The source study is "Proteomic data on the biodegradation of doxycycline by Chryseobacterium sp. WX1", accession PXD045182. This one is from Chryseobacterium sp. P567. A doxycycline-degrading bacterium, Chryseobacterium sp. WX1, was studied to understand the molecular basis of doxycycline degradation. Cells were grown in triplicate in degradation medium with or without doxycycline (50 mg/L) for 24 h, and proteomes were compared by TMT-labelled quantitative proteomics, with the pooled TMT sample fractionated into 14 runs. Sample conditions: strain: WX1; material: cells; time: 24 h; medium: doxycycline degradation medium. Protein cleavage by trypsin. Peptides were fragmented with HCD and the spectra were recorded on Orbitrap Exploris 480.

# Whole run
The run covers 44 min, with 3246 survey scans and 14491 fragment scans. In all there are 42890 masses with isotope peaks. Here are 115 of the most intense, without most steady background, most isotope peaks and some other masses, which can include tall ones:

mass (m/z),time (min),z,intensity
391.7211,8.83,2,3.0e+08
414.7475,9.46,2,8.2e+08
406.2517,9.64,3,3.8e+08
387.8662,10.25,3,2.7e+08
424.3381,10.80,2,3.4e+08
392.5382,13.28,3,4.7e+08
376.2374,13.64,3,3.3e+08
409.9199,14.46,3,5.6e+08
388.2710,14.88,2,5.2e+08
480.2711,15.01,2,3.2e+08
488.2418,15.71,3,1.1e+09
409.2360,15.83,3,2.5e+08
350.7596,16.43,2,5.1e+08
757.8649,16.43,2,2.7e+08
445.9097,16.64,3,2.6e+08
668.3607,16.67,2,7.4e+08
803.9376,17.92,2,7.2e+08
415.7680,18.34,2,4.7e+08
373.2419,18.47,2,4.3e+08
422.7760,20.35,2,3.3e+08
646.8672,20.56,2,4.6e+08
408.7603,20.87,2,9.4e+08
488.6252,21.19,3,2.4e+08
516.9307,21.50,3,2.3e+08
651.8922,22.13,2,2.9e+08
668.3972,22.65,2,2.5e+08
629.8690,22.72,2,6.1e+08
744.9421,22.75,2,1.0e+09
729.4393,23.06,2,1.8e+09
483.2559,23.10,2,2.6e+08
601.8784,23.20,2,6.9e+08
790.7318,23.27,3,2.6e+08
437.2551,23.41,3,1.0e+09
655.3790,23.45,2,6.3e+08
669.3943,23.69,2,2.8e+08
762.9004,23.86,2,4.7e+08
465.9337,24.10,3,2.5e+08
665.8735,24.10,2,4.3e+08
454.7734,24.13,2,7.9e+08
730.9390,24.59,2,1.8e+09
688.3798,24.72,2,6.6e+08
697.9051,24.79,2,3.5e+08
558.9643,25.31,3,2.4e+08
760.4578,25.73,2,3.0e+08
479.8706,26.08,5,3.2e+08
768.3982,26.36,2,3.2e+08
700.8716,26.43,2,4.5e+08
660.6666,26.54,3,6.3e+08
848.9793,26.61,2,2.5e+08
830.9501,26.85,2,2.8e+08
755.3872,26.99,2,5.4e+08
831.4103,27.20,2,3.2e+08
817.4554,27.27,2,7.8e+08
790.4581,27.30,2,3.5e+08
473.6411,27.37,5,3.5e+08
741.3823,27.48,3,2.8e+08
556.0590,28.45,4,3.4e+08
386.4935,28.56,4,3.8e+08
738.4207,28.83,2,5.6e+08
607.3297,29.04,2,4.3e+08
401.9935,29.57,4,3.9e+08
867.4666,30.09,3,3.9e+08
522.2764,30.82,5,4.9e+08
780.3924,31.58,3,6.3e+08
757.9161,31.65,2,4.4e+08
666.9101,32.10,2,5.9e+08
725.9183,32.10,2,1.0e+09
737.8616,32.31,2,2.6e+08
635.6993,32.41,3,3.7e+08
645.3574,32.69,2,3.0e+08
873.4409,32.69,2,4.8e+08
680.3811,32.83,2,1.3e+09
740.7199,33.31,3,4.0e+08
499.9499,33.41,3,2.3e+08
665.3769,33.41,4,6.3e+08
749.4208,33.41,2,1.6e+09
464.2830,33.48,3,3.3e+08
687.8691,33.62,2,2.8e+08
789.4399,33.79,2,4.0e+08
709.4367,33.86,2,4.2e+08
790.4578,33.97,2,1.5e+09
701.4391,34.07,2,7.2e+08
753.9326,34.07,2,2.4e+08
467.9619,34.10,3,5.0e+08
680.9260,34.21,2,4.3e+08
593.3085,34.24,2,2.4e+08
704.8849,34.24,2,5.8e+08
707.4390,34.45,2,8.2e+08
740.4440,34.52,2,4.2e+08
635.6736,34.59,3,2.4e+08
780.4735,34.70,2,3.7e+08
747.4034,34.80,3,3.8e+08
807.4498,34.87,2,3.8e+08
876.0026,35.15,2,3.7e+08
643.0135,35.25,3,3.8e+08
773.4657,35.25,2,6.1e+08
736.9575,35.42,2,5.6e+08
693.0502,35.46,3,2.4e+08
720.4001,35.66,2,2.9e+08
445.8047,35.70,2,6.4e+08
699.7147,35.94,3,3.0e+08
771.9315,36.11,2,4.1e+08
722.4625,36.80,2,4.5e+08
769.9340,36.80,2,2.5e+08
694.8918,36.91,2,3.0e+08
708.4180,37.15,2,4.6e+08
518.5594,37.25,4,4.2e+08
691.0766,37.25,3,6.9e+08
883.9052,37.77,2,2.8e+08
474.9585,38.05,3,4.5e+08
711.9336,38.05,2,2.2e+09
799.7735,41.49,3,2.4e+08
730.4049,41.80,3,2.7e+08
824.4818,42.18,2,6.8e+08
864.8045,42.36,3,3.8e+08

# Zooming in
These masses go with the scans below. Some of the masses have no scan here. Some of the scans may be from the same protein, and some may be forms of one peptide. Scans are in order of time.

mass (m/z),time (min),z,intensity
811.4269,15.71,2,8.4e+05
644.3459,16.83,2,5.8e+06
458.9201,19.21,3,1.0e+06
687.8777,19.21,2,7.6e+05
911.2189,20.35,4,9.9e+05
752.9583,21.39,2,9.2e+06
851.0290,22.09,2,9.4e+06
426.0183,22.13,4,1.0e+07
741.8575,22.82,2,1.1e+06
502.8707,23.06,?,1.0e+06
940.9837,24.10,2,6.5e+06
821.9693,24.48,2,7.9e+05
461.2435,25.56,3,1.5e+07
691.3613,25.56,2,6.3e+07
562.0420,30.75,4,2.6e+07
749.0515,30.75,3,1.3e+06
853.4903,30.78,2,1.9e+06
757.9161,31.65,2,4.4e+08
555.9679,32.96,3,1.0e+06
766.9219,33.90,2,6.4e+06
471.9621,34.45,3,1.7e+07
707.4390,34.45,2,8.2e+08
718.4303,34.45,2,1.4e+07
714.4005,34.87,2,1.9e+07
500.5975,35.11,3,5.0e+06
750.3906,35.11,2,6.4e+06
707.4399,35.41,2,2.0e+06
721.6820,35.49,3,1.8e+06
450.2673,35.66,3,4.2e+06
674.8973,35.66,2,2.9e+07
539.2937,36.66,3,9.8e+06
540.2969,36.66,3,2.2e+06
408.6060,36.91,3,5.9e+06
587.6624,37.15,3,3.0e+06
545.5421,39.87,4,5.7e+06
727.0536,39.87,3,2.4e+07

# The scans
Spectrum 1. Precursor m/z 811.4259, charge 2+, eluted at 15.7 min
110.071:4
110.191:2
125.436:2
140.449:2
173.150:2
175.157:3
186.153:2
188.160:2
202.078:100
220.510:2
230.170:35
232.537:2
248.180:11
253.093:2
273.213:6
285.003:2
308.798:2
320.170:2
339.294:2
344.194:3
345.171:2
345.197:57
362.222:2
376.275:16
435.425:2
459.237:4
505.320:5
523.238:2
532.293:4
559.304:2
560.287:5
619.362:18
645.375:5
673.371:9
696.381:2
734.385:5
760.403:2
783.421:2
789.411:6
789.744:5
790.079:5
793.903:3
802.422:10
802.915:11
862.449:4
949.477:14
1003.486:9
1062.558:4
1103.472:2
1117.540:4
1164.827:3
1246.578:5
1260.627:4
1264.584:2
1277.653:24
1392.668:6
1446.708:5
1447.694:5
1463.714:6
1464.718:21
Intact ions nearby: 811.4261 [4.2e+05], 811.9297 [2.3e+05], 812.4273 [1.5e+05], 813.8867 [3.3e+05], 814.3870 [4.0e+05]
Peptide: (+229.16)-N(+0.98)NTISQDNEK(+229.16), probability 99%
Source protein: Protein BatD (EU348_03860, A0A411DIZ1, Chryseobacterium indologenes)
Peak assignments: 230.17 -> intact tag, 345.20 -> b_1, 376.28 -> y_1, 459.24 -> b_2, 505.32 -> y_2, 532.29 -> a_3, 560.29 -> b_3, 619.36 -> y_3, 645.38 -> a_4, 673.37 -> b_4, 734.39 -> y_4, 760.40 -> b_5, 802.42 -> precursor-H2O²⁺, 802.92 -> precursor-NH3²⁺, 862.45 -> y_5, 949.48 -> y_6, 1003.49 -> b_7, 1062.56 -> y_7, 1117.54 -> b_8, 1246.58 -> b_9, 1260.63 -> y_9-NH3, 1277.65 -> y_9

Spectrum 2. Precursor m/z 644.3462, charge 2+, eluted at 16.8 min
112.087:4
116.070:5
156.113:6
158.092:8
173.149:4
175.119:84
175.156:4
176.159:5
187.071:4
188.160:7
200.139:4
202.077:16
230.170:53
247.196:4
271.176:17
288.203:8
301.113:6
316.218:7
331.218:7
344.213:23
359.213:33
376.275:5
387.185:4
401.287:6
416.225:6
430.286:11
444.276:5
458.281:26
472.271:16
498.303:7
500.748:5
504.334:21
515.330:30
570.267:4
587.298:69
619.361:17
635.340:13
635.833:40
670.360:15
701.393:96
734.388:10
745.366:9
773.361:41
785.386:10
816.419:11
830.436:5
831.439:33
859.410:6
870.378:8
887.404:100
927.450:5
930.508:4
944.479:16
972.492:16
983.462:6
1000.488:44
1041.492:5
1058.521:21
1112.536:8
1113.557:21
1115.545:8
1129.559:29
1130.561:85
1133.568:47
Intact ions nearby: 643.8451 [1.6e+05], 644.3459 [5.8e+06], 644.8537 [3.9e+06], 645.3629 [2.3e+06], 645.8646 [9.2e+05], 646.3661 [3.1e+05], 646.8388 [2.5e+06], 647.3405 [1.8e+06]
Peptide: (+229.16)-NQDGENIIR, probability 99%
Source protein: Response regulator transcription factor (EU348_13025, A0A411DP18, Chryseobacterium indologenes)
Peak assignments: 112.09 -> immonium R-NH3, 158.09 -> y_1-NH3, 175.12 -> y_1, 187.07 -> int(GE), 230.17 -> intact tag, 271.18 -> y_2-NH3, 288.20 -> y_2, 301.11 -> int(QDG), 316.22 -> a_1, 344.21 -> b_1, 401.29 -> y_3, 444.28 -> a_2, 472.27 -> b_2, 498.30 -> y_4-NH3, 515.33 -> y_4, 570.27 -> b_3-NH3, 587.30 -> b_3, 635.34 -> precursor-H2O²⁺, 635.83 -> precursor-NH3²⁺, 701.39 -> y_6, 745.37 -> a_5, 773.36 -> b_5, 816.42 -> y_7, 859.41 -> a_6, 870.38 -> b_6-NH3, 887.40 -> b_6, 927.45 -> y_8-NH3, 944.48 -> y_8, 972.49 -> a_7, 983.46 -> b_7-NH3, 1000.49 -> b_7

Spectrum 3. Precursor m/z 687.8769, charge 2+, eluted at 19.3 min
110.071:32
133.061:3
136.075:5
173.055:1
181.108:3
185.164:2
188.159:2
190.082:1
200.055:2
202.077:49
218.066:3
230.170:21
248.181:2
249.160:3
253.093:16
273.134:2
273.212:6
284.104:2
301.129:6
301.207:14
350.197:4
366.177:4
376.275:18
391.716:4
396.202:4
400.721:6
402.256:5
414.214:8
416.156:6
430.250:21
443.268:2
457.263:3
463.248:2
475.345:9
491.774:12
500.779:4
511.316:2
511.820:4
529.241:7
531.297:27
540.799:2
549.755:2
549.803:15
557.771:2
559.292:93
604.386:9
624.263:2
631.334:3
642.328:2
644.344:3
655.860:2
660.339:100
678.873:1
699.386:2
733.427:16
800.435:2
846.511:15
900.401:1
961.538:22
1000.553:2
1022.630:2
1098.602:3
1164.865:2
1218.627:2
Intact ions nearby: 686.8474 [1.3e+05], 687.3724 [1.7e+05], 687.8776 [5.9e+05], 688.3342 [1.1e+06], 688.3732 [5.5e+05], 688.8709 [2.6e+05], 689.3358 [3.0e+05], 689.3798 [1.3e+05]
Peptide: IYHDIEEVK(+229.16), probability 99%
Source protein: DNA gyrase/topoisomerase IV subunit A (EU348_10420, A0A411DMK3, Chryseobacterium indologenes)
Peak assignments: 110.07 -> immonium H, 136.08 -> immonium Y, 230.17 -> intact tag, 249.16 -> a_2, 366.18 -> int(HDI), 376.28 -> y_1, 396.20 -> b_3-H2O, 414.21 -> b_3, 416.16 -> int(YHD), 475.35 -> y_2, 529.24 -> b_4, 540.80 -> y_7-H2O²⁺, 549.80 -> y_7²⁺, 604.39 -> y_3, 631.33 -> y_8²⁺, 642.33 -> b_5, 678.87 -> precursor-H2O²⁺, 733.43 -> y_4, 846.51 -> y_5, 900.40 -> b_7, 961.54 -> y_6, 1098.60 -> y_7

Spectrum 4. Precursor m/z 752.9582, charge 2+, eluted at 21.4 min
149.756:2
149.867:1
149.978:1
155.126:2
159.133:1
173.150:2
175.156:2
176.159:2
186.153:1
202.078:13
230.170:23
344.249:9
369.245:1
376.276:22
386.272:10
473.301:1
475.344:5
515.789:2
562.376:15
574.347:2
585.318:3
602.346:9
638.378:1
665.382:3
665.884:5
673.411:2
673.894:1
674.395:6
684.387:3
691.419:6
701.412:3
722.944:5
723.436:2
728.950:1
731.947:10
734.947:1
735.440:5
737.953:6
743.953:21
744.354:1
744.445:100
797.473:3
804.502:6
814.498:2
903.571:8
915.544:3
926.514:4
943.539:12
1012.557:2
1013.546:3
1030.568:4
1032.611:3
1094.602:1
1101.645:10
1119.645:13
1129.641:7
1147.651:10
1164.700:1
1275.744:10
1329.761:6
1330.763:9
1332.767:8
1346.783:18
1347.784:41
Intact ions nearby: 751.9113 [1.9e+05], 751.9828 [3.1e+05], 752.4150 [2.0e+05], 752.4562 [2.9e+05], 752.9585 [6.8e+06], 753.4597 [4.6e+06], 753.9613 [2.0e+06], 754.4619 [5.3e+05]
Peptide: (+229.16)-RSEVLESVK(+229.16), probability 99%
Source protein: SDR family NAD(P)-dependent oxidoreductase (EU348_19190, A0A411DS69, Chryseobacterium indologenes)
Peak assignments: 230.17 -> intact tag, 376.28 -> y_1, 386.27 -> b_1, 473.30 -> b_2, 475.34 -> y_2, 515.79 -> b_7²⁺, 562.38 -> y_3, 574.35 -> a_3, 585.32 -> b_3-NH3, 602.35 -> b_3, 673.41 -> y_4-H2O, 674.40 -> y_4-NH3, 684.39 -> b_4-NH3, 691.42 -> y_4, 701.41 -> b_4, 743.95 -> precursor-H2O²⁺, 744.45 -> precursor-NH3²⁺, 797.47 -> b_5-NH3, 804.50 -> y_5, 814.50 -> b_5, 903.57 -> y_6, 915.54 -> a_6, 926.51 -> b_6-NH3, 943.54 -> b_6, 1012.56 -> b_7-H2O, 1013.55 -> b_7-NH3, 1030.57 -> b_7, 1032.61 -> y_7, 1101.65 -> a_8, 1119.65 -> y_8, 1129.64 -> b_8

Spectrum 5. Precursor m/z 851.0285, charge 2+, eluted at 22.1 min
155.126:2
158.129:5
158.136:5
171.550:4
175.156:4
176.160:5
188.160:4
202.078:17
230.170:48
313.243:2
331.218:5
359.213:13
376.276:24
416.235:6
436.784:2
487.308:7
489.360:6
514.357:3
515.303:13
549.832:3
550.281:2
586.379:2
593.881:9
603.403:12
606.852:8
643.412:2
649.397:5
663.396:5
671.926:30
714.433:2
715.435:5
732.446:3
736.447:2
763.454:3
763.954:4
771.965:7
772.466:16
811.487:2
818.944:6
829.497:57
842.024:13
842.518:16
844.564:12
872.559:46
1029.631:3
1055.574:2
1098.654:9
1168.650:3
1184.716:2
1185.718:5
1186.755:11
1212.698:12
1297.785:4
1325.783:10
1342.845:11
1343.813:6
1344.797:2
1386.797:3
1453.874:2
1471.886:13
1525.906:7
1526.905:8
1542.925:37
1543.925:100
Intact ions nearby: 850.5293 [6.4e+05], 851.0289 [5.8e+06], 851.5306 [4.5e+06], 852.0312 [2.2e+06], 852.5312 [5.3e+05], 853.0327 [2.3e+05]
Peptide: (+229.16)-EGVK(+229.16)PENIK(+229.16), probability 99%
Source protein: 6,7-dimethyl-8-ribityllumazine synthase (ribH, A0A1Z3W6J3, Chryseobacterium indologenes)
Peak assignments: 230.17 -> intact tag, 331.22 -> a_1, 359.21 -> b_1, 376.28 -> y_1, 416.24 -> b_2, 436.78 -> b_4²⁺, 487.31 -> a_3, 489.36 -> y_2, 514.36 -> int(GVK(+229.16)), 515.30 -> b_3, 549.83 -> b_6²⁺, 586.38 -> y_3-NH3, 593.88 -> y_6²⁺, 603.40 -> y_3, 606.85 -> b_7²⁺, 643.41 -> y_7²⁺, 663.40 -> b_8²⁺, 671.93 -> y_8²⁺, 714.43 -> y_4-H2O, 732.45 -> y_4, 811.49 -> y_5-H2O, 829.50 -> y_5, 842.02 -> precursor-H2O²⁺, 842.52 -> precursor-NH3²⁺, 844.56 -> a_4, 872.56 -> b_4, 1098.65 -> b_6, 1186.76 -> y_6, 1212.70 -> b_7, 1297.79 -> a_8, 1325.78 -> b_8, 1342.85 -> y_8

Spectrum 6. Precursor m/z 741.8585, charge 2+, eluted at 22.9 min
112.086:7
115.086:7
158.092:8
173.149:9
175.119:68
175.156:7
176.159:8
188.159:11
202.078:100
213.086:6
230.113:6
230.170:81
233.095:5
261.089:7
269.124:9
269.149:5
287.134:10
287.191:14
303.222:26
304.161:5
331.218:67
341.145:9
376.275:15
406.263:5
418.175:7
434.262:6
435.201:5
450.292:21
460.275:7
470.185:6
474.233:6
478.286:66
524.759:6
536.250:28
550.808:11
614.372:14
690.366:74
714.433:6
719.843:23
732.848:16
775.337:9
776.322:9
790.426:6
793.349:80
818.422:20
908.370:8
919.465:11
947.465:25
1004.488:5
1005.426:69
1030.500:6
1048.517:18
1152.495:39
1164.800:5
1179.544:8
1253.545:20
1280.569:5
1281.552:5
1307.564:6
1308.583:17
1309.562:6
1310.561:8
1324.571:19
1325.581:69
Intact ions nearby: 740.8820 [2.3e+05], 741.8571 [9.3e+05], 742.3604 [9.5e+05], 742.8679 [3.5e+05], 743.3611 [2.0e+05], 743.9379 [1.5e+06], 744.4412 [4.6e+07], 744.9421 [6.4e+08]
Peptide: (+229.16)-TFPDQETMER, probability 99%
Source protein: Protein BatD (EU348_03860, A0A411DIZ1, Chryseobacterium indologenes)
Peak assignments: 112.09 -> immonium R-NH3, 158.09 -> y_1-NH3, 175.12 -> y_1, 213.09 -> int(PD), 230.17 -> intact tag, 233.10 -> int(TM), 261.09 -> int(ME), 287.13 -> y_2-NH3, 303.22 -> a_1, 304.16 -> y_2, 331.22 -> b_1, 341.15 -> int(PDQ), 418.18 -> y_3-NH3, 435.20 -> y_3, 450.29 -> a_2, 460.28 -> b_2-H2O, 470.19 -> int(PDQE), 478.29 -> b_2, 536.25 -> y_4, 690.37 -> b_4, 732.85 -> precursor-H2O²⁺, 775.34 -> y_6-H2O, 776.32 -> y_6-NH3, 790.43 -> a_5, 793.35 -> y_6, 818.42 -> b_5, 908.37 -> y_7, 919.47 -> a_6, 947.47 -> b_6, 1005.43 -> y_8, 1030.50 -> b_7-H2O, 1048.52 -> b_7, 1152.50 -> y_9, 1179.54 -> b_8, 1308.58 -> b_9

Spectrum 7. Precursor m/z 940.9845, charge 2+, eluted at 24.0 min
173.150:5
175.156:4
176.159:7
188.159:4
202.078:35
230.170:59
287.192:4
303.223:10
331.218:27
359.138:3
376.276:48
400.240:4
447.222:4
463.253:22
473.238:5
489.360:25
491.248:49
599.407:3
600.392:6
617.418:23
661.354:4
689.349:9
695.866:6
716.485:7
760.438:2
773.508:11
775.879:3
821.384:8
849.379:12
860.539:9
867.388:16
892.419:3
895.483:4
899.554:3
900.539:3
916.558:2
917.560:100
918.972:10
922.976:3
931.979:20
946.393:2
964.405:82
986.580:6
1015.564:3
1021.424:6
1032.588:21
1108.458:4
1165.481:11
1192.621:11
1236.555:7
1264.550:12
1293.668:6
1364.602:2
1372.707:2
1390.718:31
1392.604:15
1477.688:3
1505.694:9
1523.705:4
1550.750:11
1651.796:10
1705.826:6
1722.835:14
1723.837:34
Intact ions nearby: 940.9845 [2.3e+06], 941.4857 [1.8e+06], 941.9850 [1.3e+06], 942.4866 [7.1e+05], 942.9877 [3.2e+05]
Peptide: (+229.16)-TC(+57.02)PTC(+57.02)N(+0.98)GSGVQLK(+229.16), probability 99%
Source protein: Chaperone protein DnaJ (dnaJ, A0A1Z3VXR9, Chryseobacterium indologenes)
Peak assignments: 230.17 -> intact tag, 303.22 -> a_1, 331.22 -> b_1, 359.14 -> int(C(+57.02)PT), 376.28 -> y_1, 463.25 -> a_2, 473.24 -> b_2-H2O, 489.36 -> y_2, 491.25 -> b_2, 599.41 -> y_3-H2O, 600.39 -> y_3-NH3, 617.42 -> y_3, 661.35 -> a_4, 689.35 -> b_4, 695.87 -> y_11²⁺, 716.49 -> y_4, 773.51 -> y_5, 775.88 -> y_12²⁺, 821.38 -> a_5, 849.38 -> b_5, 860.54 -> y_6, 899.55 -> y_7-H2O, 900.54 -> y_7-NH3, 917.56 -> y_7, 931.98 -> precursor-H2O²⁺, 946.39 -> b_6-H2O, 964.41 -> b_6, 1015.56 -> y_8-NH3, 1021.42 -> b_7, 1032.59 -> y_8, 1108.46 -> b_8, 1165.48 -> b_9, 1192.62 -> y_9, 1236.56 -> a_10, 1264.55 -> b_10, 1293.67 -> y_10, 1372.71 -> y_11-H2O, 1390.72 -> y_11, 1392.60 -> b_11, 1477.69 -> a_12, 1505.69 -> b_12, 1550.75 -> y_12

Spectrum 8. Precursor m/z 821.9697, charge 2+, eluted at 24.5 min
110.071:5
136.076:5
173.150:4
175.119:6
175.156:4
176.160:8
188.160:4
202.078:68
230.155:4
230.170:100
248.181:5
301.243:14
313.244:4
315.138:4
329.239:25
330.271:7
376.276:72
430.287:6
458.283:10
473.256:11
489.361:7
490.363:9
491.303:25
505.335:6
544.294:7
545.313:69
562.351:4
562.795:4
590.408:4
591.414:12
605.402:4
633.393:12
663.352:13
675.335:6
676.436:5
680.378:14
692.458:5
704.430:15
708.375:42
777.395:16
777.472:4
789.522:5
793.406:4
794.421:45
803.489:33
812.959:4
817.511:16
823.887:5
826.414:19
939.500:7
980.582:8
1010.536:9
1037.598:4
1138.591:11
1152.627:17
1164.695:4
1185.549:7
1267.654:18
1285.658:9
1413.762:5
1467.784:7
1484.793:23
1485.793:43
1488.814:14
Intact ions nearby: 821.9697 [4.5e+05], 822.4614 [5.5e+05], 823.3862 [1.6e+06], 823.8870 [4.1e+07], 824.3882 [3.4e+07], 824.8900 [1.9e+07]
Peptide: K(+229.16)FGAAIYGDDK(+229.16), probability 80%; (+229.16)-KFGAAIYGDDK(+229.16), probability 10%
The peaks do not settle the modification site.
Source protein: Small ribosomal subunit protein uS4 (rpsD, A0A1Z3W7N0, Chryseobacterium indologenes)
Peak assignments for the first candidate: 136.08 -> immonium Y, 230.17 -> intact tag, 330.27 -> a_1, 376.28 -> y_1, 491.30 -> y_2, 505.34 -> b_2, 562.35 -> b_3, 633.39 -> b_4, 663.35 -> y_4, 676.44 -> a_5, 704.43 -> b_5, 789.52 -> a_6, 812.96 -> precursor-H2O²⁺, 817.51 -> b_6, 826.41 -> y_5, 939.50 -> y_6, 980.58 -> b_7, 1010.54 -> y_7, 1037.60 -> b_8, 1138.59 -> y_9, 1152.63 -> b_9, 1267.65 -> b_10, 1285.66 -> y_10

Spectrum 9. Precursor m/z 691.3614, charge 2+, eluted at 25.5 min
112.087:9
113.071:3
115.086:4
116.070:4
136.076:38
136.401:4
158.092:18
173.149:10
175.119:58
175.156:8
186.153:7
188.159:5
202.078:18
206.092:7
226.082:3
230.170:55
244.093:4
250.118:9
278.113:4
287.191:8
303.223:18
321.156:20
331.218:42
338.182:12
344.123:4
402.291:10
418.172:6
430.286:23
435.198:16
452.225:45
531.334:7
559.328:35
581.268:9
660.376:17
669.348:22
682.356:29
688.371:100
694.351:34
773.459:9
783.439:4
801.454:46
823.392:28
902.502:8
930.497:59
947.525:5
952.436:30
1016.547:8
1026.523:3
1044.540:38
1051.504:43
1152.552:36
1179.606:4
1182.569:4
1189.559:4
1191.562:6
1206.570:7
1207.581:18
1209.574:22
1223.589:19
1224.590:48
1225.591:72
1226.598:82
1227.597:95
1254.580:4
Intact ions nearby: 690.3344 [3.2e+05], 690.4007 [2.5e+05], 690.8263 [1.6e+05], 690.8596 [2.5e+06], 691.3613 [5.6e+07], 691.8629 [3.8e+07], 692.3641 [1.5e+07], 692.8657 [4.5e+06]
Peptide: (+229.16)-TVEEIENYR, probability 99%
Source protein: a variant or close relative of Xaa-Pro aminopeptidase (EG352_03690, A0AAD0YQE6, Chryseobacterium indologenes)
Peak assignments: 112.09 -> immonium R-NH3, 136.08 -> immonium Y, 158.09 -> y_1-NH3, 175.12 -> y_1, 226.08 -> int(EN-H2O), 230.17 -> intact tag, 244.09 -> int(EN), 250.12 -> int(NY-CO), 278.11 -> int(NY), 303.22 -> a_1, 321.16 -> y_2-NH3, 331.22 -> b_1, 338.18 -> y_2, 402.29 -> a_2, 430.29 -> b_2, 435.20 -> y_3-NH3, 452.23 -> y_3, 531.33 -> a_3, 559.33 -> b_3, 581.27 -> y_4, 660.38 -> a_4, 682.36 -> precursor-H2O²⁺, 688.37 -> b_4, 694.35 -> y_5, 773.46 -> a_5, 783.44 -> b_5-H2O, 801.45 -> b_5, 823.39 -> y_6, 902.50 -> a_6, 930.50 -> b_6, 952.44 -> y_7, 1016.55 -> a_7, 1026.52 -> b_7-H2O, 1044.54 -> b_7, 1051.50 -> y_8

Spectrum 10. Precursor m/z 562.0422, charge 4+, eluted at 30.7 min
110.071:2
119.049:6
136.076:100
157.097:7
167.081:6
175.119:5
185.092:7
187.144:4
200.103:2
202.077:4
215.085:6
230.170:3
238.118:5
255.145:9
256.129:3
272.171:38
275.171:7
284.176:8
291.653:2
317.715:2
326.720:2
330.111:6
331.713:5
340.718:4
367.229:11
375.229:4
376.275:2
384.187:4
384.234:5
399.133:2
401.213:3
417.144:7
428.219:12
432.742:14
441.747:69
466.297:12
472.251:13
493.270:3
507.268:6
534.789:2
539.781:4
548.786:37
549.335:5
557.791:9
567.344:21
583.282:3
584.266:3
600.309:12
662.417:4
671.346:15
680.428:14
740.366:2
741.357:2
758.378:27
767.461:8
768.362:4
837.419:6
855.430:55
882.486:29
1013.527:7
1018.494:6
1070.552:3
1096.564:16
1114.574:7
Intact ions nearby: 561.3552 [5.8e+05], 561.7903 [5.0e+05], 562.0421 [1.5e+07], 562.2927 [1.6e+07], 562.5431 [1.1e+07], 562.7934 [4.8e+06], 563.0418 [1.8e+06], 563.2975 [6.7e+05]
Peptide: (+229.16)-HVTISDMTIYPSAQAEPR, probability 99%
Source protein: SDR family NAD(P)-dependent oxidoreductase (EU348_19190, A0A411DS69, Chryseobacterium indologenes)
Peak assignments: 110.07 -> immonium H, 136.08 -> immonium Y, 157.10 -> int(PS-CO), 167.08 -> int(PS-H2O), 175.12 -> y_1, 185.09 -> int(PS), 200.10 -> int(AQ), 230.17 -> intact tag, 238.12 -> int(PSA-H2O), 255.15 -> y_2-NH3, 256.13 -> int(PSA), 272.17 -> y_2, 275.17 -> b_3-H2O²⁺, 284.18 -> b_3²⁺, 291.65 -> y_5-H2O²⁺, 331.71 -> b_4-H2O²⁺, 340.72 -> b_4²⁺, 367.23 -> b_1, 375.23 -> b_5-H2O²⁺, 384.19 -> y_3-NH3, 384.23 -> b_5²⁺, 401.21 -> y_3, 428.22 -> y_8²⁺, 432.74 -> b_6-H2O²⁺, 441.75 -> b_6²⁺, 466.30 -> b_2, 472.25 -> y_4, 507.27 -> b_7²⁺, 548.79 -> b_8-H2O²⁺, 549.34 -> b_3-H2O, 557.79 -> b_8²⁺, 567.34 -> b_3, 583.28 -> y_5-NH3, 584.27 -> int(PSAQAE), 600.31 -> y_5, 662.42 -> b_4-H2O, 671.35 -> y_6, 680.43 -> b_4, 740.37 -> y_7-H2O, 741.36 -> y_7-NH3, 758.38 -> y_7, 767.46 -> b_5, 837.42 -> y_8-H2O, 855.43 -> y_8, 882.49 -> b_6, 1013.53 -> b_7, 1018.49 -> y_9, 1096.56 -> b_8-H2O, 1114.57 -> b_8

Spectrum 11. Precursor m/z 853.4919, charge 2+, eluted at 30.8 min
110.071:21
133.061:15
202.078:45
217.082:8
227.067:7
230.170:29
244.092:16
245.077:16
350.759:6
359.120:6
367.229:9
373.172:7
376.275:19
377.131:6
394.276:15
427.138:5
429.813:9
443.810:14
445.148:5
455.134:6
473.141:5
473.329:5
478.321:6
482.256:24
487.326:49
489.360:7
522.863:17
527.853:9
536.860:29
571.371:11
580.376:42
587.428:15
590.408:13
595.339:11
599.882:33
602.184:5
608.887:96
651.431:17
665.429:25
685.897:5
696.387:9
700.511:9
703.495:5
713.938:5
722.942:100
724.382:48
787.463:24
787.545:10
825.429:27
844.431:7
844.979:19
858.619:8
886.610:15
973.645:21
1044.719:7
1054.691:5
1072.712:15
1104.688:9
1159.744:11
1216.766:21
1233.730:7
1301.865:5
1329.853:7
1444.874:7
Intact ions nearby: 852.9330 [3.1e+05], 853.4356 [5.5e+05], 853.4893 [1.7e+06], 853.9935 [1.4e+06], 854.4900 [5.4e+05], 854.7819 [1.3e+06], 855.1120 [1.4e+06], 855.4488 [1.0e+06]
Peptide: (+229.16)-K(+229.16)ISVSVSGIDEN, probability 99%
Source protein: LysM domain-containing protein (EU348_04365, A0A411DJ78, Chryseobacterium indologenes)
Peak assignments: 133.06 -> y_1, 230.17 -> intact tag, 244.09 -> y_2-H2O, 245.08 -> y_2-NH3, 359.12 -> y_3-H2O, 373.17 -> int(SGID), 377.13 -> y_3, 527.85 -> b_6-H2O²⁺, 536.86 -> b_6²⁺, 571.37 -> b_7-H2O²⁺, 580.38 -> b_7²⁺, 587.43 -> b_1, 599.88 -> b_8-H2O²⁺, 608.89 -> b_8²⁺, 665.43 -> b_9²⁺, 700.51 -> b_2, 713.94 -> b_10-H2O²⁺, 722.94 -> b_10²⁺, 787.46 -> b_11²⁺, 787.55 -> b_3, 844.98 -> precursor-NH3²⁺, 858.62 -> a_4, 886.61 -> b_4, 973.65 -> b_5, 1044.72 -> a_6, 1072.71 -> b_6, 1159.74 -> b_7, 1216.77 -> b_8, 1329.85 -> b_9, 1444.87 -> b_10

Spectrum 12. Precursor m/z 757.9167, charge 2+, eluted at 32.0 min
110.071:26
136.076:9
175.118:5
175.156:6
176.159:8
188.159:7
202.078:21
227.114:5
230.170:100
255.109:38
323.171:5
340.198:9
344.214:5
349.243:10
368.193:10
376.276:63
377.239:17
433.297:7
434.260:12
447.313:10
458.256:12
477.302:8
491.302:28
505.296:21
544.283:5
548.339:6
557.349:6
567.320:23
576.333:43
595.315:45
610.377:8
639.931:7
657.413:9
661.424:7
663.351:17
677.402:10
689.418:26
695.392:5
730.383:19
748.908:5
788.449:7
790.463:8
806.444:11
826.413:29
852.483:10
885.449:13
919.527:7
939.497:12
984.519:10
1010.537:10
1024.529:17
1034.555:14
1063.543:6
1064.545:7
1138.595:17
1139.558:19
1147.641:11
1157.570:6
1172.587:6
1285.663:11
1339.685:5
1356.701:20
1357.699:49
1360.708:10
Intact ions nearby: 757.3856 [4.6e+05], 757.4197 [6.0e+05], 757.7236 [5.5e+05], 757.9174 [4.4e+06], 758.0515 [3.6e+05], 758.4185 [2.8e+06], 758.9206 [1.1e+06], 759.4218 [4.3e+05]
Peptide: (+229.16)-FGAAIYGDDK(+229.16), probability 99%
Source protein: Small ribosomal subunit protein uS4 (rpsD, A0A1Z3W7N0, Chryseobacterium indologenes)
Peak assignments: 136.08 -> immonium Y, 230.17 -> intact tag, 349.24 -> a_1, 376.28 -> y_1, 377.24 -> b_1, 434.26 -> b_2, 477.30 -> a_3, 491.30 -> y_2, 505.30 -> b_3, 548.34 -> a_4, 576.33 -> b_4, 661.42 -> a_5, 663.35 -> y_4, 689.42 -> b_5, 748.91 -> precursor-H2O²⁺, 826.41 -> y_5, 852.48 -> b_6, 939.50 -> y_6, 1010.54 -> y_7, 1024.53 -> b_8, 1064.55 -> y_8-NH3, 1138.60 -> y_9, 1139.56 -> b_9

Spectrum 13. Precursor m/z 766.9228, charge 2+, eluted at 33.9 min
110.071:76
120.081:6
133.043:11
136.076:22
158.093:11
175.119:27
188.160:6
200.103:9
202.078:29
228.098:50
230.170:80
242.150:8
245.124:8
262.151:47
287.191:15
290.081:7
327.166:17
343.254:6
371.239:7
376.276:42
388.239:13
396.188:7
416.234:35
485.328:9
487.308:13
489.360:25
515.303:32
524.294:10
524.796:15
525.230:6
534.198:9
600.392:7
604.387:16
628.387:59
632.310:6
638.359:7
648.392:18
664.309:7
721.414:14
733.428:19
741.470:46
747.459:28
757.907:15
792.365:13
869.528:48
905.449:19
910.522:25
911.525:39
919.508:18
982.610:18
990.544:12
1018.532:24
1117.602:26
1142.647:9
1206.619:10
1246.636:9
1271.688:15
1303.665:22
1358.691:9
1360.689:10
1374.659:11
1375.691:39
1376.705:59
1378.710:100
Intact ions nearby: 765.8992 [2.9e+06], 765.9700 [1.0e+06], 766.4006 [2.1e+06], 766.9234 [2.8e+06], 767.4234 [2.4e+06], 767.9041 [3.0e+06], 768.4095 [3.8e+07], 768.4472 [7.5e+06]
Peptide: (+229.16)-GEVLLQLC(+57.02)ESR, probability 90%
Source protein: Small ribosomal subunit protein uS4 (rpsD, A0A1Z3W7N0, Chryseobacterium indologenes)
Peak assignments: 133.04 -> immonium C(cam), 158.09 -> y_1-NH3, 175.12 -> y_1, 230.17 -> intact tag, 245.12 -> y_2-NH3, 262.15 -> y_2, 287.19 -> b_1, 388.24 -> a_2, 416.23 -> b_2, 487.31 -> a_3, 515.30 -> b_3, 534.20 -> y_4-NH3, 600.39 -> a_4, 628.39 -> b_4, 664.31 -> y_5, 741.47 -> b_5, 757.91 -> precursor-H2O²⁺, 792.37 -> y_6, 869.53 -> b_6, 905.45 -> y_7, 982.61 -> b_7, 1018.53 -> y_8, 1117.60 -> y_9, 1142.65 -> b_8, 1246.64 -> y_10, 1271.69 -> b_9

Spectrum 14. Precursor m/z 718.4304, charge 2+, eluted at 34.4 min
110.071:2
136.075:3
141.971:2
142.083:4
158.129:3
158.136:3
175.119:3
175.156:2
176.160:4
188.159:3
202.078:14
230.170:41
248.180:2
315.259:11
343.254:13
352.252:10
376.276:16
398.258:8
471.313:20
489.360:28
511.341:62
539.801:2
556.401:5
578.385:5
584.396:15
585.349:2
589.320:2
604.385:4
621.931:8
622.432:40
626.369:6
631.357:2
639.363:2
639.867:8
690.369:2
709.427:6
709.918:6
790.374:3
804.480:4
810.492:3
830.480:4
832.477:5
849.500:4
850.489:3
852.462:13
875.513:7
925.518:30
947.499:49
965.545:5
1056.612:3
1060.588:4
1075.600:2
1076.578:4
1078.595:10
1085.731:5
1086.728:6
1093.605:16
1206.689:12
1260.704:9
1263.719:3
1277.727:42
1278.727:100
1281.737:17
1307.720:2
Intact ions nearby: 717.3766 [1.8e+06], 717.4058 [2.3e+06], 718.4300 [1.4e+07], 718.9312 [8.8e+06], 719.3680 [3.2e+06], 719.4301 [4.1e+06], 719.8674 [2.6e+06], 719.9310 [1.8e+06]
Peptide: (+229.16)-IQIPEDIK(+229.16) with a sodium ion in place of a proton (+21.982 Da); the site is not settled, probability 90%
Source protein: Small ribosomal subunit protein uS4 (rpsD, A0A1Z3W7N0, Chryseobacterium indologenes)
Peak assignments: 230.17 -> intact tag, 315.26 -> a_1, 343.25 -> b_1, 376.28 -> y_1, 471.31 -> b_2, 489.36 -> y_2, 556.40 -> a_3, 584.40 -> b_3, 626.37 -> y_3, 709.43 -> precursor-H2O²⁺, 709.92 -> precursor-NH3²⁺, 810.49 -> b_5, 852.46 -> y_5, 947.50 -> b_6, 965.55 -> y_6, 1060.59 -> b_7, 1075.60 -> y_7-H2O, 1076.58 -> y_7-NH3, 1093.61 -> y_7

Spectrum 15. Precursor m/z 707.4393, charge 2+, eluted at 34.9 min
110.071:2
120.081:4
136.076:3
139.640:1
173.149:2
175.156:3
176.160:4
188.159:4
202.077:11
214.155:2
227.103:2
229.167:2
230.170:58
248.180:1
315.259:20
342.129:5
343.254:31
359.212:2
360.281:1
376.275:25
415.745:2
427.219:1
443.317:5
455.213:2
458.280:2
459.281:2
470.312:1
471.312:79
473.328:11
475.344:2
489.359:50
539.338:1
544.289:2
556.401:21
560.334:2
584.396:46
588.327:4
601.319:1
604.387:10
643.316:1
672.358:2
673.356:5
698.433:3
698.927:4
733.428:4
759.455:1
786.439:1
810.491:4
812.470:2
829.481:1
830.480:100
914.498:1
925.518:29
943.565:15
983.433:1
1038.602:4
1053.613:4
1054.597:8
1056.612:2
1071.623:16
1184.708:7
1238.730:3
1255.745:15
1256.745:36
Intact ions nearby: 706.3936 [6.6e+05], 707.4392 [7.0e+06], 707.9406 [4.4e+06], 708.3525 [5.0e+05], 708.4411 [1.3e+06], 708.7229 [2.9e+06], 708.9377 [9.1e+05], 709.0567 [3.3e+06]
Relative to scan 14, this peptide measures about 21.98 Da lighter. The peaks in common include scan 14's b_1, b_2, b_3, b_5, y_1 and y_2. Moved by the same mass: scan 14's b_6 to 925.52, b_7 to 1038.60, y_3 to 604.39, y_5 to 830.48, y_6 to 943.57.
Peptide: (+229.16)-IQIPEDIK(+229.16), probability 99%
Source protein: Small ribosomal subunit protein uS4 (rpsD, A0A1Z3W7N0, Chryseobacterium indologenes)
Peak assignments: 227.10 -> int(PE), 230.17 -> intact tag, 315.26 -> a_1, 342.13 -> int(PED), 343.25 -> b_1, 376.28 -> y_1, 415.75 -> y_5²⁺, 443.32 -> a_2, 455.21 -> int(IPED), 471.31 -> b_2, 489.36 -> y_2, 556.40 -> a_3, 584.40 -> b_3, 604.39 -> y_3, 698.43 -> precursor-H2O²⁺, 698.93 -> precursor-NH3²⁺, 733.43 -> y_4, 810.49 -> b_5, 812.47 -> y_5-H2O, 830.48 -> y_5, 925.52 -> b_6, 943.57 -> y_6, 1038.60 -> b_7, 1053.61 -> y_7-H2O, 1054.60 -> y_7-NH3, 1071.62 -> y_7

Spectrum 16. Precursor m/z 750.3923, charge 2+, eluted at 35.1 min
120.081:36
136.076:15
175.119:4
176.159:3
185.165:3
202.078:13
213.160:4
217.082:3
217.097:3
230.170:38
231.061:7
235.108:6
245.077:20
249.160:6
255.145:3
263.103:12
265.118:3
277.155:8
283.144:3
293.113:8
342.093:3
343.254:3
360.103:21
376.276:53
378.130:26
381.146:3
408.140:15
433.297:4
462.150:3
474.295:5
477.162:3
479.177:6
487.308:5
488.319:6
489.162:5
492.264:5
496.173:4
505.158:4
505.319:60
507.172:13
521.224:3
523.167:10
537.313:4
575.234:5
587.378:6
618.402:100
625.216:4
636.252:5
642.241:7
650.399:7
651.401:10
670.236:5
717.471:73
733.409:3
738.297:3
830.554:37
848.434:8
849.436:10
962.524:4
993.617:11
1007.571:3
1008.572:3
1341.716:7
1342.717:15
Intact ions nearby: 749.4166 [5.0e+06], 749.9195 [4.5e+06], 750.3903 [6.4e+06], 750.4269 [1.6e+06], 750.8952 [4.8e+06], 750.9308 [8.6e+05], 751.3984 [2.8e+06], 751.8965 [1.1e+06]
Peptide: FDDEYLVLEK(+229.16), probability 99%
Source protein: DNA gyrase/topoisomerase IV subunit A (EU348_10420, A0A411DMK3, Chryseobacterium indologenes)
Peak assignments: 120.08 -> immonium F, 136.08 -> immonium Y, 185.17 -> int(LV-CO), 213.16 -> int(LV), 217.08 -> int(DE-CO), 230.17 -> intact tag, 231.06 -> int(DD), 235.11 -> a_2, 245.08 -> int(DE), 249.16 -> int(YL-CO), 263.10 -> b_2, 265.12 -> int(EY-CO), 277.16 -> int(YL), 293.11 -> int(EY), 342.09 -> int(DDE-H2O), 360.10 -> int(DDE), 376.28 -> y_1, 378.13 -> b_3, 408.14 -> int(DEY), 479.18 -> a_4, 487.31 -> y_2-H2O, 489.16 -> b_4-H2O, 505.32 -> y_2, 507.17 -> b_4, 521.22 -> int(DEYL), 523.17 -> int(DDEY), 618.40 -> y_3, 642.24 -> a_5, 670.24 -> b_5, 717.47 -> y_4, 830.55 -> y_5, 993.62 -> y_6

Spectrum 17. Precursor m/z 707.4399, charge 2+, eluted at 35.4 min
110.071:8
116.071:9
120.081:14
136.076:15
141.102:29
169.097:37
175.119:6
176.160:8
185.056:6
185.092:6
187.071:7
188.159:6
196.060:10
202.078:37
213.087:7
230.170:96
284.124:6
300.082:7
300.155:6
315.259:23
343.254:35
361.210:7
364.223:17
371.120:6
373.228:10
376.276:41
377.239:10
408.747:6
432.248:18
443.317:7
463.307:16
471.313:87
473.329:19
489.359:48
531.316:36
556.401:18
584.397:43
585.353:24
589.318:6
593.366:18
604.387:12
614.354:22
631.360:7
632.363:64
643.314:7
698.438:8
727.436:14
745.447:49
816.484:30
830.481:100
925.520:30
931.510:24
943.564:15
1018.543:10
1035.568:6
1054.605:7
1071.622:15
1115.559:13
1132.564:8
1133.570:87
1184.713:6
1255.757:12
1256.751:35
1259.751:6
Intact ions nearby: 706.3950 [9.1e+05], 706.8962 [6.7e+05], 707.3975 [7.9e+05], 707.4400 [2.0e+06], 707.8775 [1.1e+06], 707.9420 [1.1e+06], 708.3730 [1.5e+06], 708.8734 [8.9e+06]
Same precursor as scan 15. Recurring here: that scan's b_3, b_6, y_1, y_2, y_3, y_5, y_6 and y_7.
Peptide: (+229.16)-IQIPEDIK(+229.16), probability 98%
Source protein: Small ribosomal subunit protein uS4 (rpsD, A0A1Z3W7N0, Chryseobacterium indologenes)
Peak assignments: 230.17 -> intact tag, 315.26 -> a_1, 343.25 -> b_1, 376.28 -> y_1, 443.32 -> a_2, 471.31 -> b_2, 489.36 -> y_2, 556.40 -> a_3, 584.40 -> b_3, 604.39 -> y_3, 698.44 -> precursor-H2O²⁺, 830.48 -> y_5, 925.52 -> b_6, 943.56 -> y_6, 1054.61 -> y_7-NH3, 1071.62 -> y_7

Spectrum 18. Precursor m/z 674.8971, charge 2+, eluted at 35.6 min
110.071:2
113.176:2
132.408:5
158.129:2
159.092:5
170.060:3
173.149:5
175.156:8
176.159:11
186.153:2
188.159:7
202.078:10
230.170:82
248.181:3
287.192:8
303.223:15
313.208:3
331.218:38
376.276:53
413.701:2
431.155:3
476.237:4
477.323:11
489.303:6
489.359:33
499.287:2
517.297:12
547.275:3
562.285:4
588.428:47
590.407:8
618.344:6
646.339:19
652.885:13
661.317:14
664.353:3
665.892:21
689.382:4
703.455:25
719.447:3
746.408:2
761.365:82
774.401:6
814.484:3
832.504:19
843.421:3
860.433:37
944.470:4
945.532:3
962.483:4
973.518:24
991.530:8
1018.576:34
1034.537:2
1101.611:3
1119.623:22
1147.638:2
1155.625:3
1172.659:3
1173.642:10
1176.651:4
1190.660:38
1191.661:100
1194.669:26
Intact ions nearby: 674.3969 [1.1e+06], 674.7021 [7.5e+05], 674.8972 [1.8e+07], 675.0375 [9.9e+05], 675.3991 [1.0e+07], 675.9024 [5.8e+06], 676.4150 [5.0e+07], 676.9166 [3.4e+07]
Peptide: (+229.16)-TWEDVLK(+229.16), probability 99%
Source protein: DNA gyrase/topoisomerase IV subunit A (EU348_10420, A0A411DMK3, Chryseobacterium indologenes)
Peak assignments: 159.09 -> immonium W, 230.17 -> intact tag, 303.22 -> a_1, 331.22 -> b_1, 376.28 -> y_1, 431.16 -> int(WED), 489.30 -> a_2, 489.36 -> y_2, 499.29 -> b_2-H2O, 517.30 -> b_2, 588.43 -> y_3, 618.34 -> a_3, 646.34 -> b_3, 665.89 -> precursor-H2O²⁺, 703.46 -> y_4, 761.37 -> b_4, 814.48 -> y_5-H2O, 832.50 -> y_5, 860.43 -> b_5, 973.52 -> b_6, 1018.58 -> y_6

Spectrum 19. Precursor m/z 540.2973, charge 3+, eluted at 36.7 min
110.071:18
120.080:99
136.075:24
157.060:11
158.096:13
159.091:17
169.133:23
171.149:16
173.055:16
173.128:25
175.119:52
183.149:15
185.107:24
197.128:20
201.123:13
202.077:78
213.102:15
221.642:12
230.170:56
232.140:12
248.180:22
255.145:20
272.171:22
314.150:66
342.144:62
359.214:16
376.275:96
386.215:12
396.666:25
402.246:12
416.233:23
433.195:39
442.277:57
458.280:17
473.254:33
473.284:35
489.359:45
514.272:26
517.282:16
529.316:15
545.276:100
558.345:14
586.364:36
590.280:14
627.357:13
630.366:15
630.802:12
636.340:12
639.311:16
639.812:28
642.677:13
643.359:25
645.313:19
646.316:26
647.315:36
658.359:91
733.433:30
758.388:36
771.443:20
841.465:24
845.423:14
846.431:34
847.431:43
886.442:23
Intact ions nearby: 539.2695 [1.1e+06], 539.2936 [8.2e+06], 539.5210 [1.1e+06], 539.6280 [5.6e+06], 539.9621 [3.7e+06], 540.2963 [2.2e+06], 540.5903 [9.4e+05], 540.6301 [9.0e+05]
Peptide: (+229.16)-DAEIISLMQNPR with an M+3 precursor, probability 99%
Source protein: Sigma-70 family RNA polymerase sigma factor (EU348_19220, A0A411DS88, Chryseobacterium indologenes)
Peak assignments: 175.12 -> y_1, 230.17 -> intact tag, 255.15 -> y_2-NH3, 272.17 -> y_2, 386.22 -> y_3, 416.23 -> b_2, 514.27 -> y_4, 517.28 -> a_3, 545.28 -> b_3, 630.37 -> a_4, 636.34 -> y_11²⁺, 645.31 -> y_5, 646.32 -> y_5 M+1, 647.32 -> y_5 M+2, 658.36 -> b_4, 771.44 -> b_5, 845.42 -> y_7, 846.43 -> y_7 M+1, 847.43 -> y_7 M+2

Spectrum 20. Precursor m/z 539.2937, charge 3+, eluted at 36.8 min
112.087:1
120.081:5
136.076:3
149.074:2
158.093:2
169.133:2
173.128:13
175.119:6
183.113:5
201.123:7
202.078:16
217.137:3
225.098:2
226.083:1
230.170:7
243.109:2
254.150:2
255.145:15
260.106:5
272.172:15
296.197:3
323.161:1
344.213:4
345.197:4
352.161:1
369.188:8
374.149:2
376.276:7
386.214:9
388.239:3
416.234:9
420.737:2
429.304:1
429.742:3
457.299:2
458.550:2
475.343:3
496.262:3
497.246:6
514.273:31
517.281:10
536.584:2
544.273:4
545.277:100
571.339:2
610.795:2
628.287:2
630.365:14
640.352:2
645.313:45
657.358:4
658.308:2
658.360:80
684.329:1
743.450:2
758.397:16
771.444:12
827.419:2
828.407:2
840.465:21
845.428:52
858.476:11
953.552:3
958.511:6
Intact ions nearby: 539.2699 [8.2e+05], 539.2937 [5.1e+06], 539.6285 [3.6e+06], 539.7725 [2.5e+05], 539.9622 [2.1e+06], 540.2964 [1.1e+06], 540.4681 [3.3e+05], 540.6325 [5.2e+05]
Peptide: (+229.16)-DAEIISLMQNPR, probability 99%
Source protein: Sigma-70 family RNA polymerase sigma factor (EU348_19220, A0A411DS88, Chryseobacterium indologenes)
Peak assignments: 112.09 -> immonium R-NH3, 158.09 -> y_1-NH3, 173.13 -> int(IS-CO), 175.12 -> y_1, 183.11 -> int(IS-H2O), 201.12 -> int(IS), 230.17 -> intact tag, 243.11 -> int(QN), 255.15 -> y_2-NH3, 260.11 -> int(MQ), 272.17 -> y_2, 323.16 -> y_5²⁺, 345.20 -> b_1, 369.19 -> y_3-NH3, 374.15 -> int(MQN), 386.21 -> y_3, 388.24 -> a_2, 416.23 -> b_2, 496.26 -> y_4-H2O, 497.25 -> y_4-NH3, 514.27 -> y_4, 517.28 -> a_3, 545.28 -> b_3, 628.29 -> y_5-NH3, 630.37 -> a_4, 640.35 -> b_4-H2O, 645.31 -> y_5, 658.36 -> b_4, 743.45 -> a_5, 758.40 -> y_6, 771.44 -> b_5, 827.42 -> y_7-H2O, 828.41 -> y_7-NH3, 840.47 -> b_6-H2O, 845.43 -> y_7, 858.48 -> b_6, 953.55 -> b_7-H2O, 958.51 -> y_8

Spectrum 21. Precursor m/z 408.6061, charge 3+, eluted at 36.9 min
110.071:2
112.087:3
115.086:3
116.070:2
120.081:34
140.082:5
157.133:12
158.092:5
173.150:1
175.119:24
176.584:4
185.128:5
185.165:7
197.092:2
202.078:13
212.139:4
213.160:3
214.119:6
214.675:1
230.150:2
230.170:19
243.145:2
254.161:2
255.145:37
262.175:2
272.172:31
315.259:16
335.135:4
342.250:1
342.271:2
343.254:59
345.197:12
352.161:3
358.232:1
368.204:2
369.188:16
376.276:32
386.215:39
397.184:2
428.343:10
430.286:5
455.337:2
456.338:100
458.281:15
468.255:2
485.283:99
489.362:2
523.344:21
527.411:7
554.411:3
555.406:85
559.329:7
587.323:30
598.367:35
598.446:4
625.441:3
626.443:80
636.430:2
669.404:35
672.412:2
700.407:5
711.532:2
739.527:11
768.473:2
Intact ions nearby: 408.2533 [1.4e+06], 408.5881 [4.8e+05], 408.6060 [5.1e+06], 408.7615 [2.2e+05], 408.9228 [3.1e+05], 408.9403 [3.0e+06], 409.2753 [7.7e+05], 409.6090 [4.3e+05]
Peptide: (+229.16)-IIVAIVNPR, probability 65%; (+229.16)-IIVALVNPR, probability 35%
Leucine and isoleucine cannot be told apart here.
Source protein: Acetyl-CoA hydrolase/transferase family protein (EU348_15525, A0A411DQA6, Chryseobacterium indologenes)
Peak assignments for the first candidate: 112.09 -> immonium R-NH3, 157.13 -> int(AI-CO), 158.09 -> y_1-NH3, 175.12 -> y_1, 185.13 -> int(AI), 185.17 -> int(IV-CO), 213.16 -> int(IV), 214.12 -> int(VN), 230.17 -> intact tag, 243.15 -> y_4²⁺, 254.16 -> y_2-H2O, 255.15 -> y_2-NH3, 272.17 -> y_2, 315.26 -> a_1, 343.25 -> b_1, 368.20 -> y_3-H2O, 369.19 -> y_3-NH3, 386.22 -> y_3, 428.34 -> a_2, 456.34 -> b_2, 468.26 -> y_4-NH3, 485.28 -> y_4, 527.41 -> a_3, 555.41 -> b_3, 598.37 -> y_5, 598.45 -> a_4, 626.44 -> b_4, 669.40 -> y_6, 711.53 -> a_5, 739.53 -> b_5, 768.47 -> y_7

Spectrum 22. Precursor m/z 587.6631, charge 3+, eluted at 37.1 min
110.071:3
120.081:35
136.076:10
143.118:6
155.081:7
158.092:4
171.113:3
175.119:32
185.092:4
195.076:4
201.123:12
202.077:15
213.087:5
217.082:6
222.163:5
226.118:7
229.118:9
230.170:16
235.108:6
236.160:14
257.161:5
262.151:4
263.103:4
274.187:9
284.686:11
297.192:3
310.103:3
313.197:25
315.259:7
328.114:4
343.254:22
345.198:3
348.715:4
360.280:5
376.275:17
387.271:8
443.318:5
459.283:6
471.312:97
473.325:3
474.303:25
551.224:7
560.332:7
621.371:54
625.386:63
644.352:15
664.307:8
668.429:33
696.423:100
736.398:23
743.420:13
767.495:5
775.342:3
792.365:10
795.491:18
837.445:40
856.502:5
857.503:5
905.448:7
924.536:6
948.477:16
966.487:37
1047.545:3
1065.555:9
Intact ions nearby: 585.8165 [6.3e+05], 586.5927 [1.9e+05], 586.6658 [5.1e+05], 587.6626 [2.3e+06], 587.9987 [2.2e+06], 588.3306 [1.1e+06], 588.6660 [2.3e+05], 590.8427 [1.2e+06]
Peptide: (+229.16)-IQPGAVETDFSLVR, probability 99%
Source protein: SDR family NAD(P)-dependent oxidoreductase (EU348_19190, A0A411DS69, Chryseobacterium indologenes)
Peak assignments: 120.08 -> immonium F, 143.12 -> int(AV-CO), 155.08 -> int(PG), 158.09 -> y_1-NH3, 171.11 -> int(AV), 175.12 -> y_1, 201.12 -> int(SL), 217.08 -> int(TD), 226.12 -> int(QP), 229.12 -> int(VE), 230.17 -> intact tag, 235.11 -> int(FS), 257.16 -> y_2-NH3, 263.10 -> int(DF), 274.19 -> y_2, 315.26 -> a_1, 343.25 -> b_1, 387.27 -> y_3, 443.32 -> a_2, 471.31 -> b_2, 474.30 -> y_4, 621.37 -> y_5, 625.39 -> b_4, 668.43 -> a_5, 696.42 -> b_5, 736.40 -> y_6, 767.50 -> a_6, 795.49 -> b_6, 837.45 -> y_7, 924.54 -> b_7, 948.48 -> y_8-H2O, 966.49 -> y_8, 1047.55 -> y_9-H2O, 1065.56 -> y_9

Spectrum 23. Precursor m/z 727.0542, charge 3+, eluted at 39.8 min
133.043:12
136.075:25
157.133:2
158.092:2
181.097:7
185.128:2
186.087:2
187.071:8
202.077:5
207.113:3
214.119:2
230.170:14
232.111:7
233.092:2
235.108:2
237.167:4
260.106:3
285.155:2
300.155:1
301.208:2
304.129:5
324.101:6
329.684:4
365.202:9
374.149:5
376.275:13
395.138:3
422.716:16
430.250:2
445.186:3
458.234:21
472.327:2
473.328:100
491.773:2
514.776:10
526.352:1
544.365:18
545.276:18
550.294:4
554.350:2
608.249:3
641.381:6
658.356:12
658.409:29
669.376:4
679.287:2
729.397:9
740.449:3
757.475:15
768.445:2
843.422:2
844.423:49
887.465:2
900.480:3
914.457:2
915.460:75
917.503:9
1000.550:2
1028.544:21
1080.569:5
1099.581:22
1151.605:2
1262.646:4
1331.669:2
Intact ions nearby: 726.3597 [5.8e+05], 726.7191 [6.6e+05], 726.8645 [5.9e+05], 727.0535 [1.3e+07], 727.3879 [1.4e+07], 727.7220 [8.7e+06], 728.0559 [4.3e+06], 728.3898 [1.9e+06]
Peptide: (+229.16)-AEDIADAIAYC(+57.02)VNAPK(+229.16), probability 99%
Source protein: SDR family NAD(P)-dependent oxidoreductase (EU348_19190, A0A411DS69, Chryseobacterium indologenes)
Peak assignments: 133.04 -> immonium C(cam), 136.08 -> immonium Y, 157.13 -> int(IA-CO), 158.09 -> int(NA-CO), 185.13 -> int(IA), 186.09 -> int(NA), 187.07 -> int(AD), 207.11 -> int(AY-CO), 214.12 -> int(VN), 230.17 -> intact tag, 232.11 -> int(C(+57.02)V-CO), 235.11 -> int(AY), 237.17 -> y_2²⁺, 260.11 -> int(C(+57.02)V), 285.16 -> int(VNA), 300.16 -> int(DIA), 301.21 -> b_1, 324.10 -> int(YC(+57.02)), 374.15 -> int(C(+57.02)VN), 376.28 -> y_1, 395.14 -> int(AYC(+57.02)), 430.25 -> b_2, 445.19 -> int(C(+57.02)VNA), 473.33 -> y_2, 526.35 -> y_3-H2O, 544.37 -> y_3, 545.28 -> b_3, 641.38 -> y_4-NH3, 658.36 -> b_4, 658.41 -> y_4, 729.40 -> b_5, 740.45 -> y_5-NH3, 757.48 -> y_5, 844.42 -> b_6, 887.47 -> a_7, 900.48 -> y_6-NH3, 915.46 -> b_7, 917.50 -> y_6, 1000.55 -> a_8, 1028.54 -> b_8, 1080.57 -> y_7, 1099.58 -> b_9, 1151.61 -> y_8, 1262.65 -> b_10

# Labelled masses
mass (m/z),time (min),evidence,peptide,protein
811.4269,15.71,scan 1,(+229.16)-N(+0.98)NTISQDNEK(+229.16),Protein BatD (A0A411DIZ1)
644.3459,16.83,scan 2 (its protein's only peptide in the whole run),(+229.16)-NQDGENIIR,Response regulator transcription factor (A0A411DP18) (rests on one peptide)
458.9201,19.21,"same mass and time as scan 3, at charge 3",IYHDIEEVK(+229.16),DNA gyrase/topoisomerase IV subunit A (A0A411DMK3)
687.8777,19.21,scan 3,IYHDIEEVK(+229.16),DNA gyrase/topoisomerase IV subunit A (A0A411DMK3)
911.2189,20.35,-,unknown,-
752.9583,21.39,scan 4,(+229.16)-RSEVLESVK(+229.16),SDR family NAD(P)-dependent oxidoreductase (A0A411DS69)
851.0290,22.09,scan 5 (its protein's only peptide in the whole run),(+229.16)-EGVK(+229.16)PENIK(+229.16),ribH (rests on one peptide)
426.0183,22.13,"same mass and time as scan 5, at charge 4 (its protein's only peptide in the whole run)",(+229.16)-EGVK(+229.16)PENIK(+229.16),ribH (rests on one peptide)
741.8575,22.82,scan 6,(+229.16)-TFPDQETMER,Protein BatD (A0A411DIZ1)
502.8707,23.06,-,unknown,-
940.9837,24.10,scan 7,(+229.16)-TC(+57.02)PTC(+57.02)N(+0.98)GSGVQLK(+229.16),dnaJ
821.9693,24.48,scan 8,K(+229.16)FGAAIYGDDK(+229.16) (site uncertain),rpsD
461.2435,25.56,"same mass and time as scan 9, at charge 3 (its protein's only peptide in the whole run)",(+229.16)-TVEEIENYR,a variant or close relative of Xaa-Pro aminopeptidase (A0AAD0YQE6) (rests on one peptide)
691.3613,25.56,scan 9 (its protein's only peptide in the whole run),(+229.16)-TVEEIENYR,a variant or close relative of Xaa-Pro aminopeptidase (A0AAD0YQE6) (rests on one peptide)
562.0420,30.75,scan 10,(+229.16)-HVTISDMTIYPSAQAEPR,SDR family NAD(P)-dependent oxidoreductase (A0A411DS69)
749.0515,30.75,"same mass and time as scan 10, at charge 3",(+229.16)-HVTISDMTIYPSAQAEPR,SDR family NAD(P)-dependent oxidoreductase (A0A411DS69)
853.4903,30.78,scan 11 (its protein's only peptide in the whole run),(+229.16)-K(+229.16)ISVSVSGIDEN,LysM domain-containing protein (A0A411DJ78) (rests on one peptide)
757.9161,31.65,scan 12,(+229.16)-FGAAIYGDDK(+229.16),rpsD
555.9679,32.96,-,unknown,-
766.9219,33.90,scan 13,(+229.16)-GEVLLQLC(+57.02)ESR,rpsD
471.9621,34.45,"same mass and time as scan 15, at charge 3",(+229.16)-IQIPEDIK(+229.16),rpsD
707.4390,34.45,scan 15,(+229.16)-IQIPEDIK(+229.16),rpsD
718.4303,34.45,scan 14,(+229.16)-IQIPEDIK(+229.16) + a sodium ion in place of a proton (+21.982 Da) (site open),rpsD
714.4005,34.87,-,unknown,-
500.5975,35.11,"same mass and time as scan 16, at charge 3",FDDEYLVLEK(+229.16),DNA gyrase/topoisomerase IV subunit A (A0A411DMK3)
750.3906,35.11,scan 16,FDDEYLVLEK(+229.16),DNA gyrase/topoisomerase IV subunit A (A0A411DMK3)
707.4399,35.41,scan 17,(+229.16)-IQIPEDIK(+229.16),rpsD
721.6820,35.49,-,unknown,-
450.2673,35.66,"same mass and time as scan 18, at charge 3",(+229.16)-TWEDVLK(+229.16),DNA gyrase/topoisomerase IV subunit A (A0A411DMK3)
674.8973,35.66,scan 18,(+229.16)-TWEDVLK(+229.16),DNA gyrase/topoisomerase IV subunit A (A0A411DMK3)
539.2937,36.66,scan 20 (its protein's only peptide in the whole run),(+229.16)-DAEIISLMQNPR,Sigma-70 family RNA polymerase sigma factor (A0A411DS88) (rests on one peptide)
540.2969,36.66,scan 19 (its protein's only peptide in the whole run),(+229.16)-DAEIISLMQNPR with an M+3 precursor,Sigma-70 family RNA polymerase sigma factor (A0A411DS88) (rests on one peptide)
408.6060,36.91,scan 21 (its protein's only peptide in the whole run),(+229.16)-IIVAIVNPR (I or L uncertain),Acetyl-CoA hydrolase/transferase family protein (A0A411DQA6) (rests on one peptide)
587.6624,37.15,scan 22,(+229.16)-IQPGAVETDFSLVR,SDR family NAD(P)-dependent oxidoreductase (A0A411DS69)
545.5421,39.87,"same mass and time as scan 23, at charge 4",(+229.16)-AEDIADAIAYC(+57.02)VNAPK(+229.16),SDR family NAD(P)-dependent oxidoreductase (A0A411DS69)
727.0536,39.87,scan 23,(+229.16)-AEDIADAIAYC(+57.02)VNAPK(+229.16),SDR family NAD(P)-dependent oxidoreductase (A0A411DS69)

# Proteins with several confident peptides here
- Scans 1 and 6: 2 peptides of Protein BatD (EU348_03860, A0A411DIZ1, Chryseobacterium indologenes). These scans cover residues 238-247 and 264-273 of its 298 residues.
- Scans 3, 16 and 18: 3 peptides of DNA gyrase/topoisomerase IV subunit A (EU348_10420, A0A411DMK3, Chryseobacterium indologenes). These scans cover residues 367-382 and 711-720 of its 863 residues.
- Scans 4, 10, 22 and 23: 4 peptides of SDR family NAD(P)-dependent oxidoreductase (EU348_19190, A0A411DS69, Chryseobacterium indologenes). These scans cover residues 34-42, 178-191 and 211-244 of its 249 residues.
- Scans 8, 12, 13, 14, 15 and 17: 4 peptides of Small ribosomal subunit protein uS4 (rpsD, A0A1Z3W7N0, Chryseobacterium indologenes). These scans cover residues 14-24, 86-96 and 185-192 of its 202 residues.